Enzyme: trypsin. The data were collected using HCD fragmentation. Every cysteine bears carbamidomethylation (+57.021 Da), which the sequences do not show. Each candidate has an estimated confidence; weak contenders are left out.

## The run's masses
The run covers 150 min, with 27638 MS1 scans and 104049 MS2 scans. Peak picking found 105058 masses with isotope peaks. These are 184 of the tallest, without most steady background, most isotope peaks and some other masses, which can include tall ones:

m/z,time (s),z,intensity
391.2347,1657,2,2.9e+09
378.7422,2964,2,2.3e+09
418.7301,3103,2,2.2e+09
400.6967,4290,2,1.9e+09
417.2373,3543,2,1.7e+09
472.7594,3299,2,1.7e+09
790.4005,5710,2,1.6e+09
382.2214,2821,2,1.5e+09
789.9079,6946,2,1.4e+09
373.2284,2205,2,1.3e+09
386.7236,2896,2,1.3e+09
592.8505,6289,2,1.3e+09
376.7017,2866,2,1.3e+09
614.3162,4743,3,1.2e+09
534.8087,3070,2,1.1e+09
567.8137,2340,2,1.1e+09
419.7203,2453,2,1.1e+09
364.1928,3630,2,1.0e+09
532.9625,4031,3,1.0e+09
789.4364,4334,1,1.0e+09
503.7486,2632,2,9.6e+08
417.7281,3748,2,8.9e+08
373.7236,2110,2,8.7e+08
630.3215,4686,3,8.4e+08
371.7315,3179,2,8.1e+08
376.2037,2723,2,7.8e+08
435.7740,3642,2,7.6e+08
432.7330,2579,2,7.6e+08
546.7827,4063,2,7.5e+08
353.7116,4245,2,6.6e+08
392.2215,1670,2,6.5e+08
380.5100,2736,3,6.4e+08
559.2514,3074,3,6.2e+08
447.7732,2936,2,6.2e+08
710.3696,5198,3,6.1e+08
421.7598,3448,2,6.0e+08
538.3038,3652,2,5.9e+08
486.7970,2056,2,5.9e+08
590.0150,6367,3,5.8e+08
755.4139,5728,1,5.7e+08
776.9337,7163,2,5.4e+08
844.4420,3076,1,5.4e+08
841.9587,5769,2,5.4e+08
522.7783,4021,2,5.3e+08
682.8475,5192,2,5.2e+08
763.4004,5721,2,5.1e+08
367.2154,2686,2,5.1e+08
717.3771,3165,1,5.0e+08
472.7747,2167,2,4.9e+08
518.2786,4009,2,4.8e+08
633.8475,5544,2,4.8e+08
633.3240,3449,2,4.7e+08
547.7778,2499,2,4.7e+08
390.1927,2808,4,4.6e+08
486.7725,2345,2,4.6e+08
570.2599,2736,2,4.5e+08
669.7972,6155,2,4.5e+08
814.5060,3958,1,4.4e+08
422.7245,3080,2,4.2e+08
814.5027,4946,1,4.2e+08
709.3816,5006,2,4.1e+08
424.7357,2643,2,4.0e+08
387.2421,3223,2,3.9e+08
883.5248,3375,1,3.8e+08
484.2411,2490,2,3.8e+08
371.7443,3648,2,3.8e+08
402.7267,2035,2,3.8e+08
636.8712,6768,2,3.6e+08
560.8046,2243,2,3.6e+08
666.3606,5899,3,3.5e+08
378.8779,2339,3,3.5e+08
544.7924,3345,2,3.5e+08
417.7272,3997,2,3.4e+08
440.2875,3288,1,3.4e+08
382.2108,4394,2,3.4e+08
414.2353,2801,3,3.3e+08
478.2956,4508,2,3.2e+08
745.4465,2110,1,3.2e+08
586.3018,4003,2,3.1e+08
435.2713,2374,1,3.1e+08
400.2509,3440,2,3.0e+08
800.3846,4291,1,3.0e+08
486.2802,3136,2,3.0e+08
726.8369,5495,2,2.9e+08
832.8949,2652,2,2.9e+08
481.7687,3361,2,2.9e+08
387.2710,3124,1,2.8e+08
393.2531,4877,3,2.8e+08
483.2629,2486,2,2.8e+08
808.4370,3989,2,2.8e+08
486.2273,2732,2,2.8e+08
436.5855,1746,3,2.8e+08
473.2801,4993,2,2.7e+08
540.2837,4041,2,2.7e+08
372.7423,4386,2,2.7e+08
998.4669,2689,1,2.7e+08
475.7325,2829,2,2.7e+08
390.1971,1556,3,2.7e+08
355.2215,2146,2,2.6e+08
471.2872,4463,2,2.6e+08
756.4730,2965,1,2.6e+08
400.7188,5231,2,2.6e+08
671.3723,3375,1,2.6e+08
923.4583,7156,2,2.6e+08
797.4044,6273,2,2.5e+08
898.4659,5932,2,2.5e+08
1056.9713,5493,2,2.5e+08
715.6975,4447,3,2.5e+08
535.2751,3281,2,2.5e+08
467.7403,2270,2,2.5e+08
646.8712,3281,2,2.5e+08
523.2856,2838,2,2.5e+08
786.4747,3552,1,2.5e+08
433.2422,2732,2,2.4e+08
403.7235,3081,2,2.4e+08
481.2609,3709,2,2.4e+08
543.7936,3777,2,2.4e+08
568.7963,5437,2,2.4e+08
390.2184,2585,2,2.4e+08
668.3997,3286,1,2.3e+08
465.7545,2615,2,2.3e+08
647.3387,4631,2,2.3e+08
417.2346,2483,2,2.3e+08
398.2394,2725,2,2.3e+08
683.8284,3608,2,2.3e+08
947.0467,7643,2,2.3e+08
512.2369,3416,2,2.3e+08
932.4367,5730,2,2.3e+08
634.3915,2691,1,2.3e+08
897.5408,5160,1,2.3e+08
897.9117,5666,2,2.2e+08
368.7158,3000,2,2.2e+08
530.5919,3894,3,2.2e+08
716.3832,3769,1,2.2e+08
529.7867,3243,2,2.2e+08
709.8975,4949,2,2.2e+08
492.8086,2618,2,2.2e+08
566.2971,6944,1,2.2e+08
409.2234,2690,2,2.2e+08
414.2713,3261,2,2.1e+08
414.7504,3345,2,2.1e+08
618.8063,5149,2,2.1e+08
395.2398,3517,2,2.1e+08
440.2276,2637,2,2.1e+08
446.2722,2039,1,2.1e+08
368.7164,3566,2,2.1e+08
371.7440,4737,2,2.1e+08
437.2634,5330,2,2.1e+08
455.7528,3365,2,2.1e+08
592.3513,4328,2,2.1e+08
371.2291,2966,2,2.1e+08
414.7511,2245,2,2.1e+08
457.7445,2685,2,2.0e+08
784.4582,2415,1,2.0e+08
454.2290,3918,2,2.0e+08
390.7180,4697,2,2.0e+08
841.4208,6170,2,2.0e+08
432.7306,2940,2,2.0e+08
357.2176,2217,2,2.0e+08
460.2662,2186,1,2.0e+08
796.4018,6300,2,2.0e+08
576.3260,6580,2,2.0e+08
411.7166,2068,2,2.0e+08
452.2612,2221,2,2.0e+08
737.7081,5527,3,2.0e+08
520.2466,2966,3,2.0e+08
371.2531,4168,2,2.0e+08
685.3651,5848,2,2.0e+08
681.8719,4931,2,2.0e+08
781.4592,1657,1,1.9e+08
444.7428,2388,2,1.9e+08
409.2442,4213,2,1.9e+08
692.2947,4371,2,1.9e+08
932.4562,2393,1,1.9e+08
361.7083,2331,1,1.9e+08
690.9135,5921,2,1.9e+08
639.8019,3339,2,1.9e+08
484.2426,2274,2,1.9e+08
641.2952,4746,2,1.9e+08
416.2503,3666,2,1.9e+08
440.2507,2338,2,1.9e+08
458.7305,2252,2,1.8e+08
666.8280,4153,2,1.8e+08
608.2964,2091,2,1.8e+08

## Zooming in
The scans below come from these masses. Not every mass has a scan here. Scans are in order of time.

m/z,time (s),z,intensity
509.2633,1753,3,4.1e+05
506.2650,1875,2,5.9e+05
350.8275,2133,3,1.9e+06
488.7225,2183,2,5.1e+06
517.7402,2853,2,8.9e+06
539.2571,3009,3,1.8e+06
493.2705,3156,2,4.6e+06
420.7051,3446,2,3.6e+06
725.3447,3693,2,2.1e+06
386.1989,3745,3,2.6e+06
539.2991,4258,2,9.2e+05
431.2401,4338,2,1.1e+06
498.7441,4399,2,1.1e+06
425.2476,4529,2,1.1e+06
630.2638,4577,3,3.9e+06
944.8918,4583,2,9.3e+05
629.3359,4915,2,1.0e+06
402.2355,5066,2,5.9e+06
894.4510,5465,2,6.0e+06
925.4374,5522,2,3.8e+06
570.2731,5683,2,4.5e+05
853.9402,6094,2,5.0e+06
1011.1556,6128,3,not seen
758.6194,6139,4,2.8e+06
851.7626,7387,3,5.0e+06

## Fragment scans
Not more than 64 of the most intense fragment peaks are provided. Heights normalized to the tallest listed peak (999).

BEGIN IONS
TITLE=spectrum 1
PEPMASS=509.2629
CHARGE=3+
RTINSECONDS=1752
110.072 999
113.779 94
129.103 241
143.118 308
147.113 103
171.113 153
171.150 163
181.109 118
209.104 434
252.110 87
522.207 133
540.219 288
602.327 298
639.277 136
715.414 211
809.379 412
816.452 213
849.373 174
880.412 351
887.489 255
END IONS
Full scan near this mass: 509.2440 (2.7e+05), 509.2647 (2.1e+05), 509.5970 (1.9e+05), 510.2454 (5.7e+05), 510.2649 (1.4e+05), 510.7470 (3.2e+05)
Peak assignments:
m/z 147.113: y1 +K
m/z 602.327: y5
m/z 715.414: y6 +I
m/z 816.452: y7 +T
m/z 887.489: y8 +A
m/z 252.110: b2 +HN
m/z 540.219: b5 +SNS
m/z 639.277: b6 +V
m/z 129.103: y1-H2O
m/z 522.207: b5-H2O
m/z 143.118: internal VA-CO
m/z 171.113: internal VA
m/z 110.072: immonium H
ID: HNSNSVATISRPDK (firm)

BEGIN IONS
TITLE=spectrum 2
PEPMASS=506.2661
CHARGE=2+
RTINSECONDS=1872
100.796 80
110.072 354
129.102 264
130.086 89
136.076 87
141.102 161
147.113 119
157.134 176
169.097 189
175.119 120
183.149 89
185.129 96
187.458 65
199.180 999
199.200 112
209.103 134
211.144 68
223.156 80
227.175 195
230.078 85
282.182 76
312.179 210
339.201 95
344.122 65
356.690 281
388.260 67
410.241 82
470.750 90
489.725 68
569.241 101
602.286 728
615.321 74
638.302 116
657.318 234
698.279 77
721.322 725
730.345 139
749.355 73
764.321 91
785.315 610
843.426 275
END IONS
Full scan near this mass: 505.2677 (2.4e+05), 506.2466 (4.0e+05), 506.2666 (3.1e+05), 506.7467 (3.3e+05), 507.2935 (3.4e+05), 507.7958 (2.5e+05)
Peak assignments:
m/z 175.119: y1 +R
m/z 602.286: y5
m/z 730.345: y6 +Q
m/z 843.426: y7 +L
m/z 470.750: y8++ +P
m/z 169.097: b2 +AP
m/z 282.182: b3 +L
m/z 410.241: b4 +Q
m/z 141.102: a2
m/z 339.201: internal PLQ
ID: APLQPNSER (firm)

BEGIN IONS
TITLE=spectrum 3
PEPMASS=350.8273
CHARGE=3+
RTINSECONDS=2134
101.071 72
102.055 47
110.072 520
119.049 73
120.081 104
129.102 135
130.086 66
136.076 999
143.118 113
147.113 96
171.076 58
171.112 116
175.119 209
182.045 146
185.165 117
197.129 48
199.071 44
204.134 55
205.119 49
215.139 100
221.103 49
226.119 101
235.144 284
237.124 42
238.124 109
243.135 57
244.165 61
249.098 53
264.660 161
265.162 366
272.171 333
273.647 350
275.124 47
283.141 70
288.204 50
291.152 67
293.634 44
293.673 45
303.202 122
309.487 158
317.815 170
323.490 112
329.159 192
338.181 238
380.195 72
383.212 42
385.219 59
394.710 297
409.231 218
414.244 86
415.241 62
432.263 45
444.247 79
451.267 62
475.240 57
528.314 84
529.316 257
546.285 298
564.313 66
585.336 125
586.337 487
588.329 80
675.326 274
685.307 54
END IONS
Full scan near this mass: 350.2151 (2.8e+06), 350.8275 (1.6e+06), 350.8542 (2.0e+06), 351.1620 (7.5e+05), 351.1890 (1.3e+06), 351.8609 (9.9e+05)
Peak assignments:
m/z 175.119: y1 +R
m/z 338.181: y2 +Y
m/z 475.240: y3 +H
m/z 238.124: y3++
m/z 546.285: y4 +A
m/z 273.647: y4++
m/z 675.326: y5 +E
m/z 394.710: y6++ +I
m/z 329.159: y5-H2O++
m/z 199.071: b2-CH4SO
m/z 102.055: immonium E
m/z 110.072: immonium H
m/z 136.076: immonium Y
ID: DM[Oxidation]IEAHYR (firm)

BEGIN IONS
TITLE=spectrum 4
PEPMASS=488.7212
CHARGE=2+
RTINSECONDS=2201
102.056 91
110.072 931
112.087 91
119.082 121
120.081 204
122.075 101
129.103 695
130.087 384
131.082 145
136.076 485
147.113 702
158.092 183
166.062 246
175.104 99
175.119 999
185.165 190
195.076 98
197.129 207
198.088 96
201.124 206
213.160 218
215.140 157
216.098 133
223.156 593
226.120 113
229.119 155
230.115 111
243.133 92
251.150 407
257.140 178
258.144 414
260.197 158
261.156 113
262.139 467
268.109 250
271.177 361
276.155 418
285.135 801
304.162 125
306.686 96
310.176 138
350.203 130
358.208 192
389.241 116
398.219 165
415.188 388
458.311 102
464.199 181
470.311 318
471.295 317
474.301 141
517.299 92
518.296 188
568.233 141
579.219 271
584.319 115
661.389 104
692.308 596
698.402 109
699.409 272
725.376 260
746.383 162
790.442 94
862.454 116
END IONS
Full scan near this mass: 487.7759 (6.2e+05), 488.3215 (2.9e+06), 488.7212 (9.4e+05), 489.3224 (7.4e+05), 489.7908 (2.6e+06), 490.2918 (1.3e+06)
Peak assignments:
m/z 147.113: y1 +K
m/z 262.139: y2 +D
m/z 464.199: y4 +SD
m/z 579.219: y5 +D
m/z 692.308: y6 +L
m/z 415.188: y7++ +H
m/z 285.135: b2 +FH
m/z 398.219: b3 +L
m/z 129.103: y1-H2O
m/z 130.087: y1-NH3
m/z 257.140: a2
m/z 110.072: immonium H
m/z 120.081: immonium F
ID: FHLDSDDK (firm)

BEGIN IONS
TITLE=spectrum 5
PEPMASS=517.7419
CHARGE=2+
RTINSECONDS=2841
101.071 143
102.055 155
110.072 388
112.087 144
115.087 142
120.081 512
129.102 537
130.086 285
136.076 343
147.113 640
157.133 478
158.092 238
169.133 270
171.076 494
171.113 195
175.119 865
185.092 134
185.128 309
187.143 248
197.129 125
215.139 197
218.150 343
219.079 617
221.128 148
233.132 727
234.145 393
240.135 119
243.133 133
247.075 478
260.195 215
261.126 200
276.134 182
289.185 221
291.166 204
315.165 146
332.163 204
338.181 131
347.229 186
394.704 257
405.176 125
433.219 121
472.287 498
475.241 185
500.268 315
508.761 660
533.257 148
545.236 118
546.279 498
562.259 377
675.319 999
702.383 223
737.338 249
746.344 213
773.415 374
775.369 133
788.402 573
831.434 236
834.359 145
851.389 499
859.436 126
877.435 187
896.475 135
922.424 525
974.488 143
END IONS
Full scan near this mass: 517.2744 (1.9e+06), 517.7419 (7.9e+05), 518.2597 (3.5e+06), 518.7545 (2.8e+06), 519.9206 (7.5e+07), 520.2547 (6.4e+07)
Compared with scan 3, the neutral mass is about 15.99 Da lighter. The peaks in common include scan 3's y1, y2, y3, y4, y5 and y6++.
Peak assignments:
m/z 175.119: y1 +R
m/z 338.181: y2 +Y
m/z 475.241: y3 +H
m/z 546.279: y4 +A
m/z 675.319: y5 +E
m/z 788.402: y6 +I
m/z 394.704: y6++
m/z 247.075: b2 +DM
m/z 158.092: y1-NH3
m/z 219.079: a2
m/z 332.163: a3
m/z 102.055: immonium E
m/z 110.072: immonium H
m/z 112.087: immonium R-NH3
m/z 136.076: immonium Y
ID: DMIEAHYR (firm)
Probably co-isolated: IANGFDEAAK/2 at m/z 518.26, with y1 147.113, b2 185.128, y2 218.150, y3 289.185, y5 533.257, y8 851.389, y9 922.424

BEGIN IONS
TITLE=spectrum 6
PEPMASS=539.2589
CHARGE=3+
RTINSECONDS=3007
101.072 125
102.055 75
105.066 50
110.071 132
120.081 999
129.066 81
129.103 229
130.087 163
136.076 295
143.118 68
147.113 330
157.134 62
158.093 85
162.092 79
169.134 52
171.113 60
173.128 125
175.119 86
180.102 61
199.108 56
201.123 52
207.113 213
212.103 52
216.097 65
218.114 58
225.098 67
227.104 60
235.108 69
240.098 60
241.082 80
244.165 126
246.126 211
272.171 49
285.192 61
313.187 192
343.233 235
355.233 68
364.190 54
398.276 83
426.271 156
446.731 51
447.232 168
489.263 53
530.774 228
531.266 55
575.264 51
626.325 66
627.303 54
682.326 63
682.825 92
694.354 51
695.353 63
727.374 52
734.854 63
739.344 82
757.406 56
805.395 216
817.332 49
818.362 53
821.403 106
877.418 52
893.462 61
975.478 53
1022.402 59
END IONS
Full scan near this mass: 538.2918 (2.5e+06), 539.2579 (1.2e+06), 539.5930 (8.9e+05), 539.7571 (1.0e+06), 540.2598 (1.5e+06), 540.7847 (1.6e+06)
Peak assignments:
m/z 147.113: y1 +K
m/z 343.233: y3 +PV
m/z 627.303: y11++
m/z 734.854: y13++ +SQ
m/z 235.108: b2 +FS
m/z 129.103: y1-H2O
m/z 130.087: y1-NH3
m/z 489.263: y9-H2O++
m/z 682.326: y12-H2O++
m/z 682.825: y12-NH3++
m/z 207.113: a2
m/z 101.072: immonium Q
m/z 102.055: immonium E
m/z 110.071: immonium H
m/z 120.081: immonium F
ID: FSQEEESGHEIPVK (good)

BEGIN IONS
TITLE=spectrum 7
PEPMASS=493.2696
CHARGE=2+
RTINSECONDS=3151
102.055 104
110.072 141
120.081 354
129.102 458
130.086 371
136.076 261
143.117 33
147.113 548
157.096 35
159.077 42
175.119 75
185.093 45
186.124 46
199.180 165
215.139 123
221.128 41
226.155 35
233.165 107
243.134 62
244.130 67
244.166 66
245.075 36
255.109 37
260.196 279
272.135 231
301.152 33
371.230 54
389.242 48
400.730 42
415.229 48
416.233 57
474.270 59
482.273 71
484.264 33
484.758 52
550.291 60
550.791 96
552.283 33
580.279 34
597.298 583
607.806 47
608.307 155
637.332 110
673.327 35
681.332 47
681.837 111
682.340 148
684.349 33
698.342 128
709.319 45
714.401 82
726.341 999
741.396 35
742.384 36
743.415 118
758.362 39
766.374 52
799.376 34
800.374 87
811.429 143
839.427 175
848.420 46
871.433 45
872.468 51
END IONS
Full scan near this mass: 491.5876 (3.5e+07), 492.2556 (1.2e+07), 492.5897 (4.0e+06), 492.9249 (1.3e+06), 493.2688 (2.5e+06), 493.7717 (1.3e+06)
Peak assignments:
m/z 147.113: y1 +K
m/z 260.196: y2 +I
m/z 389.242: y3 +E
m/z 714.401: y6 +PLD
m/z 272.135: b2 +RD
m/z 482.273: b4 +PL
m/z 597.298: b5 +D
m/z 726.341: b6 +E
m/z 839.427: b7 +I
m/z 129.102: y1-H2O
m/z 130.086: y1-NH3
m/z 371.230: y3-H2O
m/z 255.109: b2-NH3
m/z 580.279: b5-NH3
m/z 709.319: b6-NH3
m/z 698.342: a6
m/z 811.429: a7
m/z 484.264: p-H2O++
m/z 484.758: p-NH3++
m/z 215.139: internal EI-CO
m/z 243.134: internal EI
m/z 245.075: internal DE
m/z 102.055: immonium E
ID: RDPLDEIK (firm)

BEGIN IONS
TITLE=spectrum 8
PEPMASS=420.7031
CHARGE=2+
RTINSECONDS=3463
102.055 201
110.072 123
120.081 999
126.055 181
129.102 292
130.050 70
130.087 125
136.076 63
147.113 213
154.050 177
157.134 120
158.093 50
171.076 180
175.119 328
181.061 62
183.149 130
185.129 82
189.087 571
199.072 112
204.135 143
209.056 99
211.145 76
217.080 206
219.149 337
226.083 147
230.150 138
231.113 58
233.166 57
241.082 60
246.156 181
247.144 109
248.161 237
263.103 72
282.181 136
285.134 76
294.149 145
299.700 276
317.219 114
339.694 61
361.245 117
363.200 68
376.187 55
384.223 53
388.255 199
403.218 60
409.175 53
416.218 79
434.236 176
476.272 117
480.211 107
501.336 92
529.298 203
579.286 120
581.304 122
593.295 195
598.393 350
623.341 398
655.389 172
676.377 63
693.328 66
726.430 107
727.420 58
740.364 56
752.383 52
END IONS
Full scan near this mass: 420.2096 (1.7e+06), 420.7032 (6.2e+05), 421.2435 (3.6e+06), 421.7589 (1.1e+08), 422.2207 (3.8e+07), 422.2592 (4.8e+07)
Peak assignments:
m/z 175.119: y1 +R
m/z 246.156: y2 +A
m/z 579.286: y5 +AFD
m/z 693.328: y6 +N
m/z 158.093: y1-NH3
m/z 120.081: immonium F
ID: FNAFDAR (good)

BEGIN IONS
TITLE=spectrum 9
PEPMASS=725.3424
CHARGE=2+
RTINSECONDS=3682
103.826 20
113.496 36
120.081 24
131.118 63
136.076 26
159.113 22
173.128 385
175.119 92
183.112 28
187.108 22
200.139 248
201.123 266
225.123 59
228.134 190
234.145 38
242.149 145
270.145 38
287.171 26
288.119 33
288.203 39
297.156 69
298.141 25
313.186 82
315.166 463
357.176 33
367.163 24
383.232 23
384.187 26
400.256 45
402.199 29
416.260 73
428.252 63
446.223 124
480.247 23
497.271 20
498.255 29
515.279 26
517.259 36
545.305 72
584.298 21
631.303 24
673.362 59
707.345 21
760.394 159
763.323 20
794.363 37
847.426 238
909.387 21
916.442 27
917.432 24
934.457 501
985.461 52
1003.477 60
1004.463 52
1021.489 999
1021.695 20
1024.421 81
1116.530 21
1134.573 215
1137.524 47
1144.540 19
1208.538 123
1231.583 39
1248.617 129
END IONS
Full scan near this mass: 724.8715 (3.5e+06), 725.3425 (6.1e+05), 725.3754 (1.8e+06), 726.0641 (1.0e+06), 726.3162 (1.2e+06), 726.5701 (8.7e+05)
Peak assignments:
m/z 234.145: y2 +SK
m/z 446.223: y4 +PD
m/z 517.259: y5 +A
m/z 631.303: y6 +N
m/z 794.363: y7 +Y
m/z 909.387: y8 +D
m/z 1024.421: y9 +D
m/z 1208.538: y11 +AI
m/z 242.149: b2 +IQ
m/z 313.186: b3 +A
m/z 1004.463: b9
m/z 225.123: b2-NH3
m/z 136.076: immonium Y
ID: IQAIDDYNAPDSK (good)

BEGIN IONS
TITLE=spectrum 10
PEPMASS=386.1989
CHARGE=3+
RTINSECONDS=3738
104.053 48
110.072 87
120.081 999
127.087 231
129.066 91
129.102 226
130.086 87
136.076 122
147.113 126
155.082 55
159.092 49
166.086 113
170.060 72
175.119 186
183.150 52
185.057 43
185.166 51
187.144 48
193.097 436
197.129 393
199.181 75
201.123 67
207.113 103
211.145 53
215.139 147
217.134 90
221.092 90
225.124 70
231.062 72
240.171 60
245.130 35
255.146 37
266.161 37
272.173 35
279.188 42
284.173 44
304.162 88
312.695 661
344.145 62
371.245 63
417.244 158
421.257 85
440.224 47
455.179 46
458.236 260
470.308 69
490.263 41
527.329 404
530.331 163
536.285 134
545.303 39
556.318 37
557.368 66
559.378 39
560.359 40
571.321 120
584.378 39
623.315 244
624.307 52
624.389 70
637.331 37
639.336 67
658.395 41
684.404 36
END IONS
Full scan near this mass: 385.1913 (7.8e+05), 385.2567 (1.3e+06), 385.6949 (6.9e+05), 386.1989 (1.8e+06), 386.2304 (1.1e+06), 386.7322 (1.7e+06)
Peak assignments:
m/z 147.113: y1 +K
m/z 284.173: y2 +H
m/z 458.236: y4 +SS
m/z 571.321: y5 +L
m/z 684.404: y6 +L
m/z 129.102: y1-H2O
m/z 130.086: y1-NH3
m/z 266.161: y2-H2O
m/z 440.224: y4-H2O
m/z 225.124: b2-H2O
m/z 455.179: b4-H2O
m/z 215.139: a2
m/z 110.072: immonium H
ID: EIDDLLSSHK (good)

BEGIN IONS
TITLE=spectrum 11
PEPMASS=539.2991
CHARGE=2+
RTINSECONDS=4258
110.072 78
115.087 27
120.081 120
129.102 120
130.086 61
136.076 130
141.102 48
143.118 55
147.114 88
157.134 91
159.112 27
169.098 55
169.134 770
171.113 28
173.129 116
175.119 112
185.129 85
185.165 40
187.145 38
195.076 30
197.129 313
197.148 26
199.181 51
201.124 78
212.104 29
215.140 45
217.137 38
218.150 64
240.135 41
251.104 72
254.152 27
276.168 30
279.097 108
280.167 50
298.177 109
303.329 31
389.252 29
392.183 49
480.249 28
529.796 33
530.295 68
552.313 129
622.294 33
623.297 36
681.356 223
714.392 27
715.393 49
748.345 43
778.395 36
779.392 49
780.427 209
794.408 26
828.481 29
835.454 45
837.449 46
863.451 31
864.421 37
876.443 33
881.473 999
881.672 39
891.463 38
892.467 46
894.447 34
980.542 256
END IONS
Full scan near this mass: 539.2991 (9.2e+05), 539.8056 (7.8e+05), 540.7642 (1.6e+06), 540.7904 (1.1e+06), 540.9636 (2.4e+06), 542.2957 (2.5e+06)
Peak assignments:
m/z 175.119: y1 +R
m/z 276.168: y2 +T
m/z 389.252: y3 +L
m/z 552.313: y4 +Y
m/z 681.356: y5 +E
m/z 780.427: y6 +V
m/z 881.473: y7 +T
m/z 980.542: y8 +V
m/z 197.129: b2 +PV
m/z 298.177: b3 +T
m/z 280.167: b3-H2O
m/z 169.134: a2
m/z 530.295: p-H2O++
m/z 173.129: internal VT-CO
m/z 187.145: internal LT-CO
m/z 201.124: internal VT
m/z 215.140: internal LT
m/z 392.183: internal VEY
m/z 136.076: immonium Y
ID: PVTVEYLTR (firm)

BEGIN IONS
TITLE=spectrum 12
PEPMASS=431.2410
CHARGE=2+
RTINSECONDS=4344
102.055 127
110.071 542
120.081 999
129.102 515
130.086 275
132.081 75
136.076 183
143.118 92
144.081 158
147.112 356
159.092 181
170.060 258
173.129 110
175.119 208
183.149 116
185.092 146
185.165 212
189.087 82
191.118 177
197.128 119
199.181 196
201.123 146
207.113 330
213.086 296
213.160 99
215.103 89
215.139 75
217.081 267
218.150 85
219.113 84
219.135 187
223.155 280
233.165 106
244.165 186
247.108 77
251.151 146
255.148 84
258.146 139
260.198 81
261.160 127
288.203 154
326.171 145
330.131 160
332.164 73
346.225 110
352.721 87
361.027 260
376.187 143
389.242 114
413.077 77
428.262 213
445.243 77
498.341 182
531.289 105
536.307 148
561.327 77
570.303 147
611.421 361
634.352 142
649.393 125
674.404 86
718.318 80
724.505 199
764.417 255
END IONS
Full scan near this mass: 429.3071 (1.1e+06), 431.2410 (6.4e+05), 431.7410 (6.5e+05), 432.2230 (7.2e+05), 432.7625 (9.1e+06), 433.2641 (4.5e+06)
Peak assignments:
m/z 147.112: y1 +K
m/z 389.242: y3 +LE
m/z 536.307: y4 +F
m/z 649.393: y5 +I
m/z 764.417: y6 +D
m/z 213.086: b2 +PD
m/z 326.171: b3 +I
m/z 129.102: y1-H2O
m/z 130.086: y1-NH3
m/z 258.146: y2-H2O
m/z 185.092: a2
m/z 376.187: internal DIF
m/z 102.055: immonium E
m/z 120.081: immonium F
ID: PDIFLEK (firm)

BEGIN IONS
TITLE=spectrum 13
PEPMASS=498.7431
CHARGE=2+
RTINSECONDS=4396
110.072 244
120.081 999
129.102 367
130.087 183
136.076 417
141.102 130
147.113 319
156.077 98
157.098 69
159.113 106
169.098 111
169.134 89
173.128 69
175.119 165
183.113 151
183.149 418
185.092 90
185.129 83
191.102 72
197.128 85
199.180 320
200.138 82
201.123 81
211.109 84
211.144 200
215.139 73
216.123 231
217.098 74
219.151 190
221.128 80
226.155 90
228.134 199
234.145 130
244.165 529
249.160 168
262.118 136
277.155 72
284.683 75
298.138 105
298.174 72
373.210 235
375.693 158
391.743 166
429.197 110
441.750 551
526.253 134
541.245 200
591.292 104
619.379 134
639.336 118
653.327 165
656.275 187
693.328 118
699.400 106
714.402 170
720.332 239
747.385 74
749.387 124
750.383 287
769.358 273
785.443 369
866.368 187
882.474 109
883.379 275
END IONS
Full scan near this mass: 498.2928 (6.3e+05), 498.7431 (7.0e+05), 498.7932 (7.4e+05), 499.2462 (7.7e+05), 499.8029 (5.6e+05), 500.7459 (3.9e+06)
Peak assignments:
m/z 147.113: y1 +K
m/z 234.145: y2 +S
m/z 541.245: y4 +CF
m/z 656.275: y5 +D
m/z 769.358: y6 +L
m/z 228.134: b2 +LN
m/z 129.102: y1-H2O
m/z 130.087: y1-NH3
m/z 262.118: y4-H2O++
m/z 866.368: y7-NH3
m/z 211.109: b2-NH3
m/z 200.138: a2
m/z 120.081: immonium F
ID: LNLDCFSK (firm)

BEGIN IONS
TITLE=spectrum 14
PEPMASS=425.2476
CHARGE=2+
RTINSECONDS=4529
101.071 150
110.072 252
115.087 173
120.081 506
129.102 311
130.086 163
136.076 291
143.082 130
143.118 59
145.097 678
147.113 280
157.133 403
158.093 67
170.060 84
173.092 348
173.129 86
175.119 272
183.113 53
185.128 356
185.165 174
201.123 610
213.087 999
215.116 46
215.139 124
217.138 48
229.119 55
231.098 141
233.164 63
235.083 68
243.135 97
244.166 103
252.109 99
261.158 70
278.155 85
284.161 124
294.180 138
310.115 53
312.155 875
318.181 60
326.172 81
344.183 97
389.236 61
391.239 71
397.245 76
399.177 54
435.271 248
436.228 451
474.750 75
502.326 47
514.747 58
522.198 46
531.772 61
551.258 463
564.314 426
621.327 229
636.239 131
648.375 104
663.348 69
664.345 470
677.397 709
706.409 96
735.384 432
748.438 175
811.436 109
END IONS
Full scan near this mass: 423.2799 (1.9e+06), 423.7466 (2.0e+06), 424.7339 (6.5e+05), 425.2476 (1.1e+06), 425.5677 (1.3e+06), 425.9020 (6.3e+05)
Peak assignments:
m/z 175.119: y1 +R
m/z 435.271: y3 +FI
m/z 564.314: y4 +E
m/z 677.397: y5 +L
m/z 748.438: y6 +A
m/z 173.092: b2 +TA
m/z 158.093: y1-NH3
m/z 145.097: a2
m/z 120.081: immonium F
ID: TALEFIR (firm)

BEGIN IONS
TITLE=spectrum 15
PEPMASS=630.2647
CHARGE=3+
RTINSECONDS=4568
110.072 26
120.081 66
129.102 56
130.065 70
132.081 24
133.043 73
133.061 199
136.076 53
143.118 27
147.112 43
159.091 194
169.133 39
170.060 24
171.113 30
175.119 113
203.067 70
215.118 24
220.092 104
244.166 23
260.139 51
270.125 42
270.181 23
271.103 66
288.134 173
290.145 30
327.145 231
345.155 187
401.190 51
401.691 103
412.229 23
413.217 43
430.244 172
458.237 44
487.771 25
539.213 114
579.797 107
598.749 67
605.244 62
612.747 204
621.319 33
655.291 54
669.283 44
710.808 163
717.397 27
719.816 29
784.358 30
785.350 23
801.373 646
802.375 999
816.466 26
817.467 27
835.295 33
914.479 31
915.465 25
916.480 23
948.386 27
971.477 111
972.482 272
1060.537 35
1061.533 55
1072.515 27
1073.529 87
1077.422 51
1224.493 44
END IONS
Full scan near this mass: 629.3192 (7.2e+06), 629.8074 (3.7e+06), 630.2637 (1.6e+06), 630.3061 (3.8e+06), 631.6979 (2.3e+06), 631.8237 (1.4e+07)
Peak assignments:
m/z 133.061: y1 +N
m/z 220.092: y2 +S
m/z 835.295: b7
m/z 948.386: b8 +I
m/z 1077.422: b9 +E
m/z 539.213: b9++
m/z 1224.493: b10 +F
m/z 612.747: b10++
m/z 669.283: b11++ +I
m/z 719.816: b12++ +T
m/z 710.808: b12-H2O++
m/z 203.067: a2
m/z 110.072: immonium H
m/z 120.081: immonium F
m/z 133.043: immonium C(cam)
ID: DDDTNHHIEFITACSN (firm)

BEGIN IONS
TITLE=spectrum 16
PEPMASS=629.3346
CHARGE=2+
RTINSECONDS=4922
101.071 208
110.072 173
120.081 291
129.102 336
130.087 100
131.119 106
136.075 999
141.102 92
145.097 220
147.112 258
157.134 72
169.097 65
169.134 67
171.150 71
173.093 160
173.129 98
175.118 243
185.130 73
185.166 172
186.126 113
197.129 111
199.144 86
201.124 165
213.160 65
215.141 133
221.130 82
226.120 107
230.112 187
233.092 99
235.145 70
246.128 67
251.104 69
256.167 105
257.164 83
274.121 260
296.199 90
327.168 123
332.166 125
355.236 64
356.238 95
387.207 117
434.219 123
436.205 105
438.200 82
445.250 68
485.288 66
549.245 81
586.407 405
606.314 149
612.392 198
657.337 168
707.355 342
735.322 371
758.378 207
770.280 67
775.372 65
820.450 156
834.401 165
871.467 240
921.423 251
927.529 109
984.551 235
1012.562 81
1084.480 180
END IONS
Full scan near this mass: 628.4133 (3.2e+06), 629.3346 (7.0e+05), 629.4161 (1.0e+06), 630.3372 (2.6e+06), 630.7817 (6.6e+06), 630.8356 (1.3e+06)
Peak assignments:
m/z 175.118: y1 +R
m/z 445.250: y4 +VNG
m/z 657.337: y6 +PD
m/z 758.378: y7 +T
m/z 871.467: y8 +I
m/z 984.551: y9 +L
m/z 274.121: b2 +IC
m/z 387.207: b3 +L
m/z 246.128: a2
ID: ICLITPDVNGR (firm)
Probably co-isolated: TAYSVWDVCR/2 at m/z 628.79, with b2 173.093, y3 434.219, y4 549.245, y5 735.322, y7 921.423

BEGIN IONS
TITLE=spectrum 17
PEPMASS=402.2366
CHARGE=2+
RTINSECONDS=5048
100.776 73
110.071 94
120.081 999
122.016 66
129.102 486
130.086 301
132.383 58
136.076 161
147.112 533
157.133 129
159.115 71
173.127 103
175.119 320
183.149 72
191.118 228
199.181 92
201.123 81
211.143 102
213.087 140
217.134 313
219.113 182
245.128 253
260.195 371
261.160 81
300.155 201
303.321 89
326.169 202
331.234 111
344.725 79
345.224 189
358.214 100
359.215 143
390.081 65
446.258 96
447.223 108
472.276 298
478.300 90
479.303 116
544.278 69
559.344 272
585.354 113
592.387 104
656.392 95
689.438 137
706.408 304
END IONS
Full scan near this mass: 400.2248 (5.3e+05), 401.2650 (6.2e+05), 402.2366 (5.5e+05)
Peak assignments:
m/z 147.112: y1 +K
m/z 260.195: y2 +I
m/z 331.234: y3 +A
m/z 446.258: y4 +D
m/z 559.344: y5 +I
m/z 656.392: y6 +P
m/z 245.128: b2 +FP
m/z 358.214: b3 +I
m/z 544.278: b5 +DA
m/z 129.102: y1-H2O
m/z 130.086: y1-NH3
m/z 217.134: a2
m/z 183.149: internal PI-CO
m/z 211.143: internal PI
m/z 300.155: internal IDA
m/z 326.169: internal PID
m/z 120.081: immonium F
ID: FPIDAIK (firm)

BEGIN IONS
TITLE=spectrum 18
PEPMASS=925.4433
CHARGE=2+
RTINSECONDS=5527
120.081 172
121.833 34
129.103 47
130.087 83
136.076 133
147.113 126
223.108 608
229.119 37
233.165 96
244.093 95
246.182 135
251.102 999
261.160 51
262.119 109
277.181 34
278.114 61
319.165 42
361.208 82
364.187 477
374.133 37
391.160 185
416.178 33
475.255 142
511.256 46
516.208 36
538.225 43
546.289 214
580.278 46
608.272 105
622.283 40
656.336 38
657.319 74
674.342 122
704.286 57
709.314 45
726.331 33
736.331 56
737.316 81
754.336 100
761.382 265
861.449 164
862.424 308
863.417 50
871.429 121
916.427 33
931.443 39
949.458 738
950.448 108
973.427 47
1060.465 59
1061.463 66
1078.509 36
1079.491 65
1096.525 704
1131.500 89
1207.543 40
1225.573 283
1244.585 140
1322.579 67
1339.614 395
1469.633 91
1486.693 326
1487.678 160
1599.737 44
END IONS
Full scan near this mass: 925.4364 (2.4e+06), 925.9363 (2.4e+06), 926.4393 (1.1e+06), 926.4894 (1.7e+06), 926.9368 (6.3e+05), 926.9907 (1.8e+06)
Peak assignments:
m/z 147.113: y1 +K
m/z 246.182: y2 +V
m/z 361.208: y3 +D
m/z 475.255: y4 +N
m/z 546.289: y5 +A
m/z 674.342: y6 +Q
m/z 761.382: y7 +S
m/z 862.424: y8 +T
m/z 949.458: y9 +S
m/z 1096.525: y10 +F
m/z 1225.573: y11 +E
m/z 1339.614: y12 +N
m/z 1486.693: y13 +F
m/z 251.102: b2 +SY
m/z 364.187: b3 +I
m/z 511.256: b4 +F
m/z 754.336: b6 +NE
m/z 129.103: y1-H2O
m/z 130.087: y1-NH3
m/z 656.336: y6-H2O
m/z 657.319: y6-NH3
m/z 931.443: y9-H2O
m/z 1078.509: y10-H2O
m/z 1079.491: y10-NH3
m/z 1207.543: y11-H2O
m/z 1322.579: y12-NH3
m/z 608.272: b5-NH3
m/z 736.331: b6-H2O
m/z 737.316: b6-NH3
m/z 223.108: a2
m/z 916.427: p-H2O++
m/z 233.165: internal IF-CO
m/z 244.093: internal NE
m/z 261.160: internal IF
m/z 262.119: internal FN
m/z 391.160: internal FNE
m/z 120.081: immonium F
m/z 136.076: immonium Y
ID: SYIFNEFSTSQANDVK (good)

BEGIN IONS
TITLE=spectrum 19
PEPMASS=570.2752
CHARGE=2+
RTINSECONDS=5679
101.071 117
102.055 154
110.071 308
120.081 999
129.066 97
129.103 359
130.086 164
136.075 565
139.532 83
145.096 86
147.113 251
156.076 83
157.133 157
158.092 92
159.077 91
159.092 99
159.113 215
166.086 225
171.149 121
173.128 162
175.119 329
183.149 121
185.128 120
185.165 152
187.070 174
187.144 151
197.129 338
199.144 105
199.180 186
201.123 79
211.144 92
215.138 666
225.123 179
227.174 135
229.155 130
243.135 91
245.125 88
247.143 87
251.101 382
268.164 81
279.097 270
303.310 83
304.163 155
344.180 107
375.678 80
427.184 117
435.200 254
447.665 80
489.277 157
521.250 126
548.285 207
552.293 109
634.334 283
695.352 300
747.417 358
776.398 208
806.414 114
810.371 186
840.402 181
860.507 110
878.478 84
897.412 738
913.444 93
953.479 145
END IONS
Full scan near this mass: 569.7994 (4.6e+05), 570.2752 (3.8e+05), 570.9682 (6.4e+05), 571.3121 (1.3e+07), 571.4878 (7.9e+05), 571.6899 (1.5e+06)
Peak assignments:
m/z 175.119: y1 +R
m/z 304.163: y2 +E
m/z 435.200: y3 +M
m/z 548.285: y4 +L
m/z 695.352: y5 +F
m/z 810.371: y6 +D
m/z 897.412: y7 +S
m/z 243.135: b2 +EI
m/z 158.092: y1-NH3
m/z 225.123: b2-H2O
m/z 427.184: b4-H2O
m/z 102.055: a1
m/z 215.138: a2
m/z 120.081: immonium F
ID: EISDFLMER (firm)

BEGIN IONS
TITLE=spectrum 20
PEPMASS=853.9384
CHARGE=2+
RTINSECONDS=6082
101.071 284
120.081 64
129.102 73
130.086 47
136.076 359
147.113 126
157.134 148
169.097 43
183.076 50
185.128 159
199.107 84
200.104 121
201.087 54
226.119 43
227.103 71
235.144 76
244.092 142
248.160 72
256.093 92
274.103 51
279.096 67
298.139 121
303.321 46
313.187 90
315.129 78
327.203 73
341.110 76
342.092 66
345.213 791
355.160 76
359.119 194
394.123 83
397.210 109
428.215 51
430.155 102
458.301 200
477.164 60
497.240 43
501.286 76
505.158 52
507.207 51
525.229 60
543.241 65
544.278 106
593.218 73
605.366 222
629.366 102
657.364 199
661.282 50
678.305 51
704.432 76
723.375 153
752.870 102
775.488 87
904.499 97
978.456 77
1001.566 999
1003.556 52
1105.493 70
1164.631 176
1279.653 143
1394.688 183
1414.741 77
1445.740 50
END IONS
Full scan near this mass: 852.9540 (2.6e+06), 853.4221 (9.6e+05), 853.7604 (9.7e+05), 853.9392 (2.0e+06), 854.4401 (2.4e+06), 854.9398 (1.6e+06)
Peak assignments:
m/z 147.113: y1 +K
m/z 248.160: y2 +T
m/z 345.213: y3 +P
m/z 458.301: y4 +L
m/z 605.366: y5 +F
m/z 704.432: y6 +V
m/z 1001.566: y9 +PEA
m/z 501.286: y9++
m/z 1164.631: y10 +Y
m/z 1279.653: y11 +D
m/z 1394.688: y12 +D
m/z 185.128: b2 +IA
m/z 313.187: b3 +Q
m/z 428.215: b4 +D
m/z 543.241: b5 +D
m/z 129.102: y1-H2O
m/z 130.086: y1-NH3
m/z 327.203: y3-H2O
m/z 752.870: y13-H2O++
m/z 525.229: b5-H2O
m/z 157.134: a2
m/z 183.076: internal EA-H2O
m/z 199.107: internal PT
m/z 200.104: internal AQ
m/z 201.087: internal EA
m/z 227.103: internal PE
m/z 244.092: internal QD
m/z 279.096: internal DY
m/z 298.139: internal PEA
m/z 315.129: internal AQD
m/z 359.119: internal QDD
m/z 394.123: internal DDY
m/z 397.210: internal PEAV
m/z 430.155: internal AQDD
m/z 544.278: internal PEAVF
m/z 657.364: internal PEAVFL
m/z 101.071: immonium Q
m/z 120.081: immonium F
m/z 136.076: immonium Y
ID: IAQDDYPEAVFLPTK (firm)

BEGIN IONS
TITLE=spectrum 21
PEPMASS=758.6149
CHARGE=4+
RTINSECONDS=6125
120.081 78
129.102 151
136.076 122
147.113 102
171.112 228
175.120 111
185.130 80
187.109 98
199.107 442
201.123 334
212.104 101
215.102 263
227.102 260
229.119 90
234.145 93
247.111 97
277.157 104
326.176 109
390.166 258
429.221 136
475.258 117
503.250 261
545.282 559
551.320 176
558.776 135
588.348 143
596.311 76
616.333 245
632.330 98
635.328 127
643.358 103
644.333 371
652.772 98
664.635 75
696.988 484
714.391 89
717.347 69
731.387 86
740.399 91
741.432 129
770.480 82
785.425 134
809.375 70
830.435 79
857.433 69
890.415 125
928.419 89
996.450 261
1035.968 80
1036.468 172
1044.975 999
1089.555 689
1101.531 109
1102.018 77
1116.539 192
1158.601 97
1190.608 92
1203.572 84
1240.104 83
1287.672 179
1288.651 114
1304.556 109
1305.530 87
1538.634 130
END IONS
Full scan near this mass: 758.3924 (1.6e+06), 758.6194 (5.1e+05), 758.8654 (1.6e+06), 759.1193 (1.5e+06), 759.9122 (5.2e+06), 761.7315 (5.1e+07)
Peak assignments:
m/z 147.113: y1 +K
m/z 234.145: y2 +S
m/z 652.772: y11++
m/z 1538.634: y13 +PH
m/z 890.415: y15++ +LK
m/z 996.450: y17++ +PD
m/z 664.635: y17+++
m/z 1044.975: y18++ +P
m/z 696.988: y18+++
m/z 1101.531: y19++ +L
m/z 215.102: b2 +VD
m/z 717.347: b6
m/z 830.435: b7 +L
m/z 129.102: y1-H2O
m/z 1035.968: y18-H2O++
m/z 1036.468: y18-NH3++
m/z 187.109: a2
m/z 390.166: internal PEY
m/z 503.250: internal LPEY
m/z 551.320: internal PPDLK
m/z 616.333: internal PEYLL
m/z 136.076: immonium Y
ID: VDLPEYLLPPDLKPHPEEENENNDSK (good)

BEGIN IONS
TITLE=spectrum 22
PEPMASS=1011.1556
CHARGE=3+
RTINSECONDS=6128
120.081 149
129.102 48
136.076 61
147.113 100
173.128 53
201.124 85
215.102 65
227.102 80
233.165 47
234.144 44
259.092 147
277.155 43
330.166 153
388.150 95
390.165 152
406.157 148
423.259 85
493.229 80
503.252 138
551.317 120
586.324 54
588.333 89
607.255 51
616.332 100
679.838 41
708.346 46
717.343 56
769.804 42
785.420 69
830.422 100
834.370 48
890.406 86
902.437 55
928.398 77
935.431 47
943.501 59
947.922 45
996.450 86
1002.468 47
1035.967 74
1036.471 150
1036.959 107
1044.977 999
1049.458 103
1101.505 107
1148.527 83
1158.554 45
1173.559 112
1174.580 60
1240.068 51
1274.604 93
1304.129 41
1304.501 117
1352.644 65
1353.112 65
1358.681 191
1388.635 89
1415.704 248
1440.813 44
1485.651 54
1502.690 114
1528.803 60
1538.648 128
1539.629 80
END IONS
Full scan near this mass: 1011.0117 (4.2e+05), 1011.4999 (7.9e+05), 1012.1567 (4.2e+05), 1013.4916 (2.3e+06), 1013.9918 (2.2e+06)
The same neutral mass as scan 21, at another charge and at about the same time. Recurring here: that scan's b6, b7, y1, y2, y13, y15++, y17++ and y18++.
Peak assignments:
m/z 147.113: y1 +K
m/z 234.144: y2 +S
m/z 1304.501: y11
m/z 1538.648: y13 +PH
m/z 890.406: y15++ +LK
m/z 947.922: y16++ +D
m/z 996.450: y17++ +P
m/z 1044.977: y18++ +P
m/z 1101.505: y19++ +L
m/z 1304.129: y22++ +EYL
m/z 1352.644: y23++ +P
m/z 215.102: b2 +VD
m/z 717.343: b6
m/z 830.422: b7 +L
m/z 943.501: b8 +L
m/z 129.102: y1-H2O
m/z 1035.967: y18-H2O++
m/z 1036.471: y18-NH3++
m/z 390.165: internal PEY
m/z 503.252: internal LPEY
m/z 551.317: internal PPDLK
m/z 616.332: internal PEYLL
m/z 136.076: immonium Y
ID: VDLPEYLLPPDLKPHPEEENENNDSK (firm)

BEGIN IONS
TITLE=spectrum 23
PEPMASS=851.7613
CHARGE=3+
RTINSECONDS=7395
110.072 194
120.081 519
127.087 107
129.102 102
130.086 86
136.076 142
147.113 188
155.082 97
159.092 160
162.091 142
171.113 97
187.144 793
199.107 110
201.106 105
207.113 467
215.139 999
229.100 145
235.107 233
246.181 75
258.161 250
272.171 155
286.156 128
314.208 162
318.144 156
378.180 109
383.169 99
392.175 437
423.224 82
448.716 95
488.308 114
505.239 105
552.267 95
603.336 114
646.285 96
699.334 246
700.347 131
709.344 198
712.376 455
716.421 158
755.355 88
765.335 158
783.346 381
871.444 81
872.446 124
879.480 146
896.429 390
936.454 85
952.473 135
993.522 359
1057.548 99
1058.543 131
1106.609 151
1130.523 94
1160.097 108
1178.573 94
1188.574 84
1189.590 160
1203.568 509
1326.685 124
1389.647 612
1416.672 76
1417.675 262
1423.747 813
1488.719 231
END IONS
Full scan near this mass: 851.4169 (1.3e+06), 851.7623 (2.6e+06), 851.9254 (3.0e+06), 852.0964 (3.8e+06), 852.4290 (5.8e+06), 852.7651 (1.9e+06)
Peak assignments:
m/z 147.113: y1 +K
m/z 246.181: y2 +V
m/z 488.308: y4 +EL
m/z 603.336: y5 +D
m/z 716.421: y6 +L
m/z 879.480: y7 +Y
m/z 993.522: y8 +N
m/z 1106.609: y9 +I
m/z 1326.685: y11 +GY
m/z 1423.747: y12 +P
m/z 712.376: y12++
m/z 1160.097: y20++
m/z 235.107: b2 +FS
m/z 1130.523: b10
m/z 129.102: y1-H2O
m/z 130.086: y1-NH3
m/z 872.446: y15-NH3++
m/z 207.113: a2
m/z 318.144: internal PGY
m/z 646.285: internal PTCTVS
m/z 110.072: immonium H
m/z 120.081: immonium F
m/z 136.076: immonium Y
ID: FSPTCTVSHIPGYINYLDELVK (firm)

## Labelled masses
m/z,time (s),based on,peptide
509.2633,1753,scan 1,HNSNSVATISRPDK
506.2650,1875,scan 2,APLQPNSER
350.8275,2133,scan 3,DM[Oxidation]IEAHYR
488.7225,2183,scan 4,FHLDSDDK
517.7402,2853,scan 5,DMIEAHYR
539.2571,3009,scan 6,FSQEEESGHEIPVK
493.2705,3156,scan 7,RDPLDEIK
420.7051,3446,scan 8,FNAFDAR
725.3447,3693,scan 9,IQAIDDYNAPDSK
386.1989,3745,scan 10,EIDDLLSSHK
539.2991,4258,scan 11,PVTVEYLTR
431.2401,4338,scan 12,PDIFLEK
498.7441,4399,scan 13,LNLDCFSK
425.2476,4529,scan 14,TALEFIR
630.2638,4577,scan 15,DDDTNHHIEFITACSN
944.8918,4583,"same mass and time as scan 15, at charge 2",DDDTNHHIEFITACSN
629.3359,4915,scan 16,ICLITPDVNGR
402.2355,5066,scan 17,FPIDAIK
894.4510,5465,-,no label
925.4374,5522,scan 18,SYIFNEFSTSQANDVK
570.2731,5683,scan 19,EISDFLMER
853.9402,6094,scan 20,IAQDDYPEAVFLPTK
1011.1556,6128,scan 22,VDLPEYLLPPDLKPHPEEENENNDSK
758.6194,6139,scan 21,VDLPEYLLPPDLKPHPEEENENNDSK
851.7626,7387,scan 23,FSPTCTVSHIPGYINYLDELVK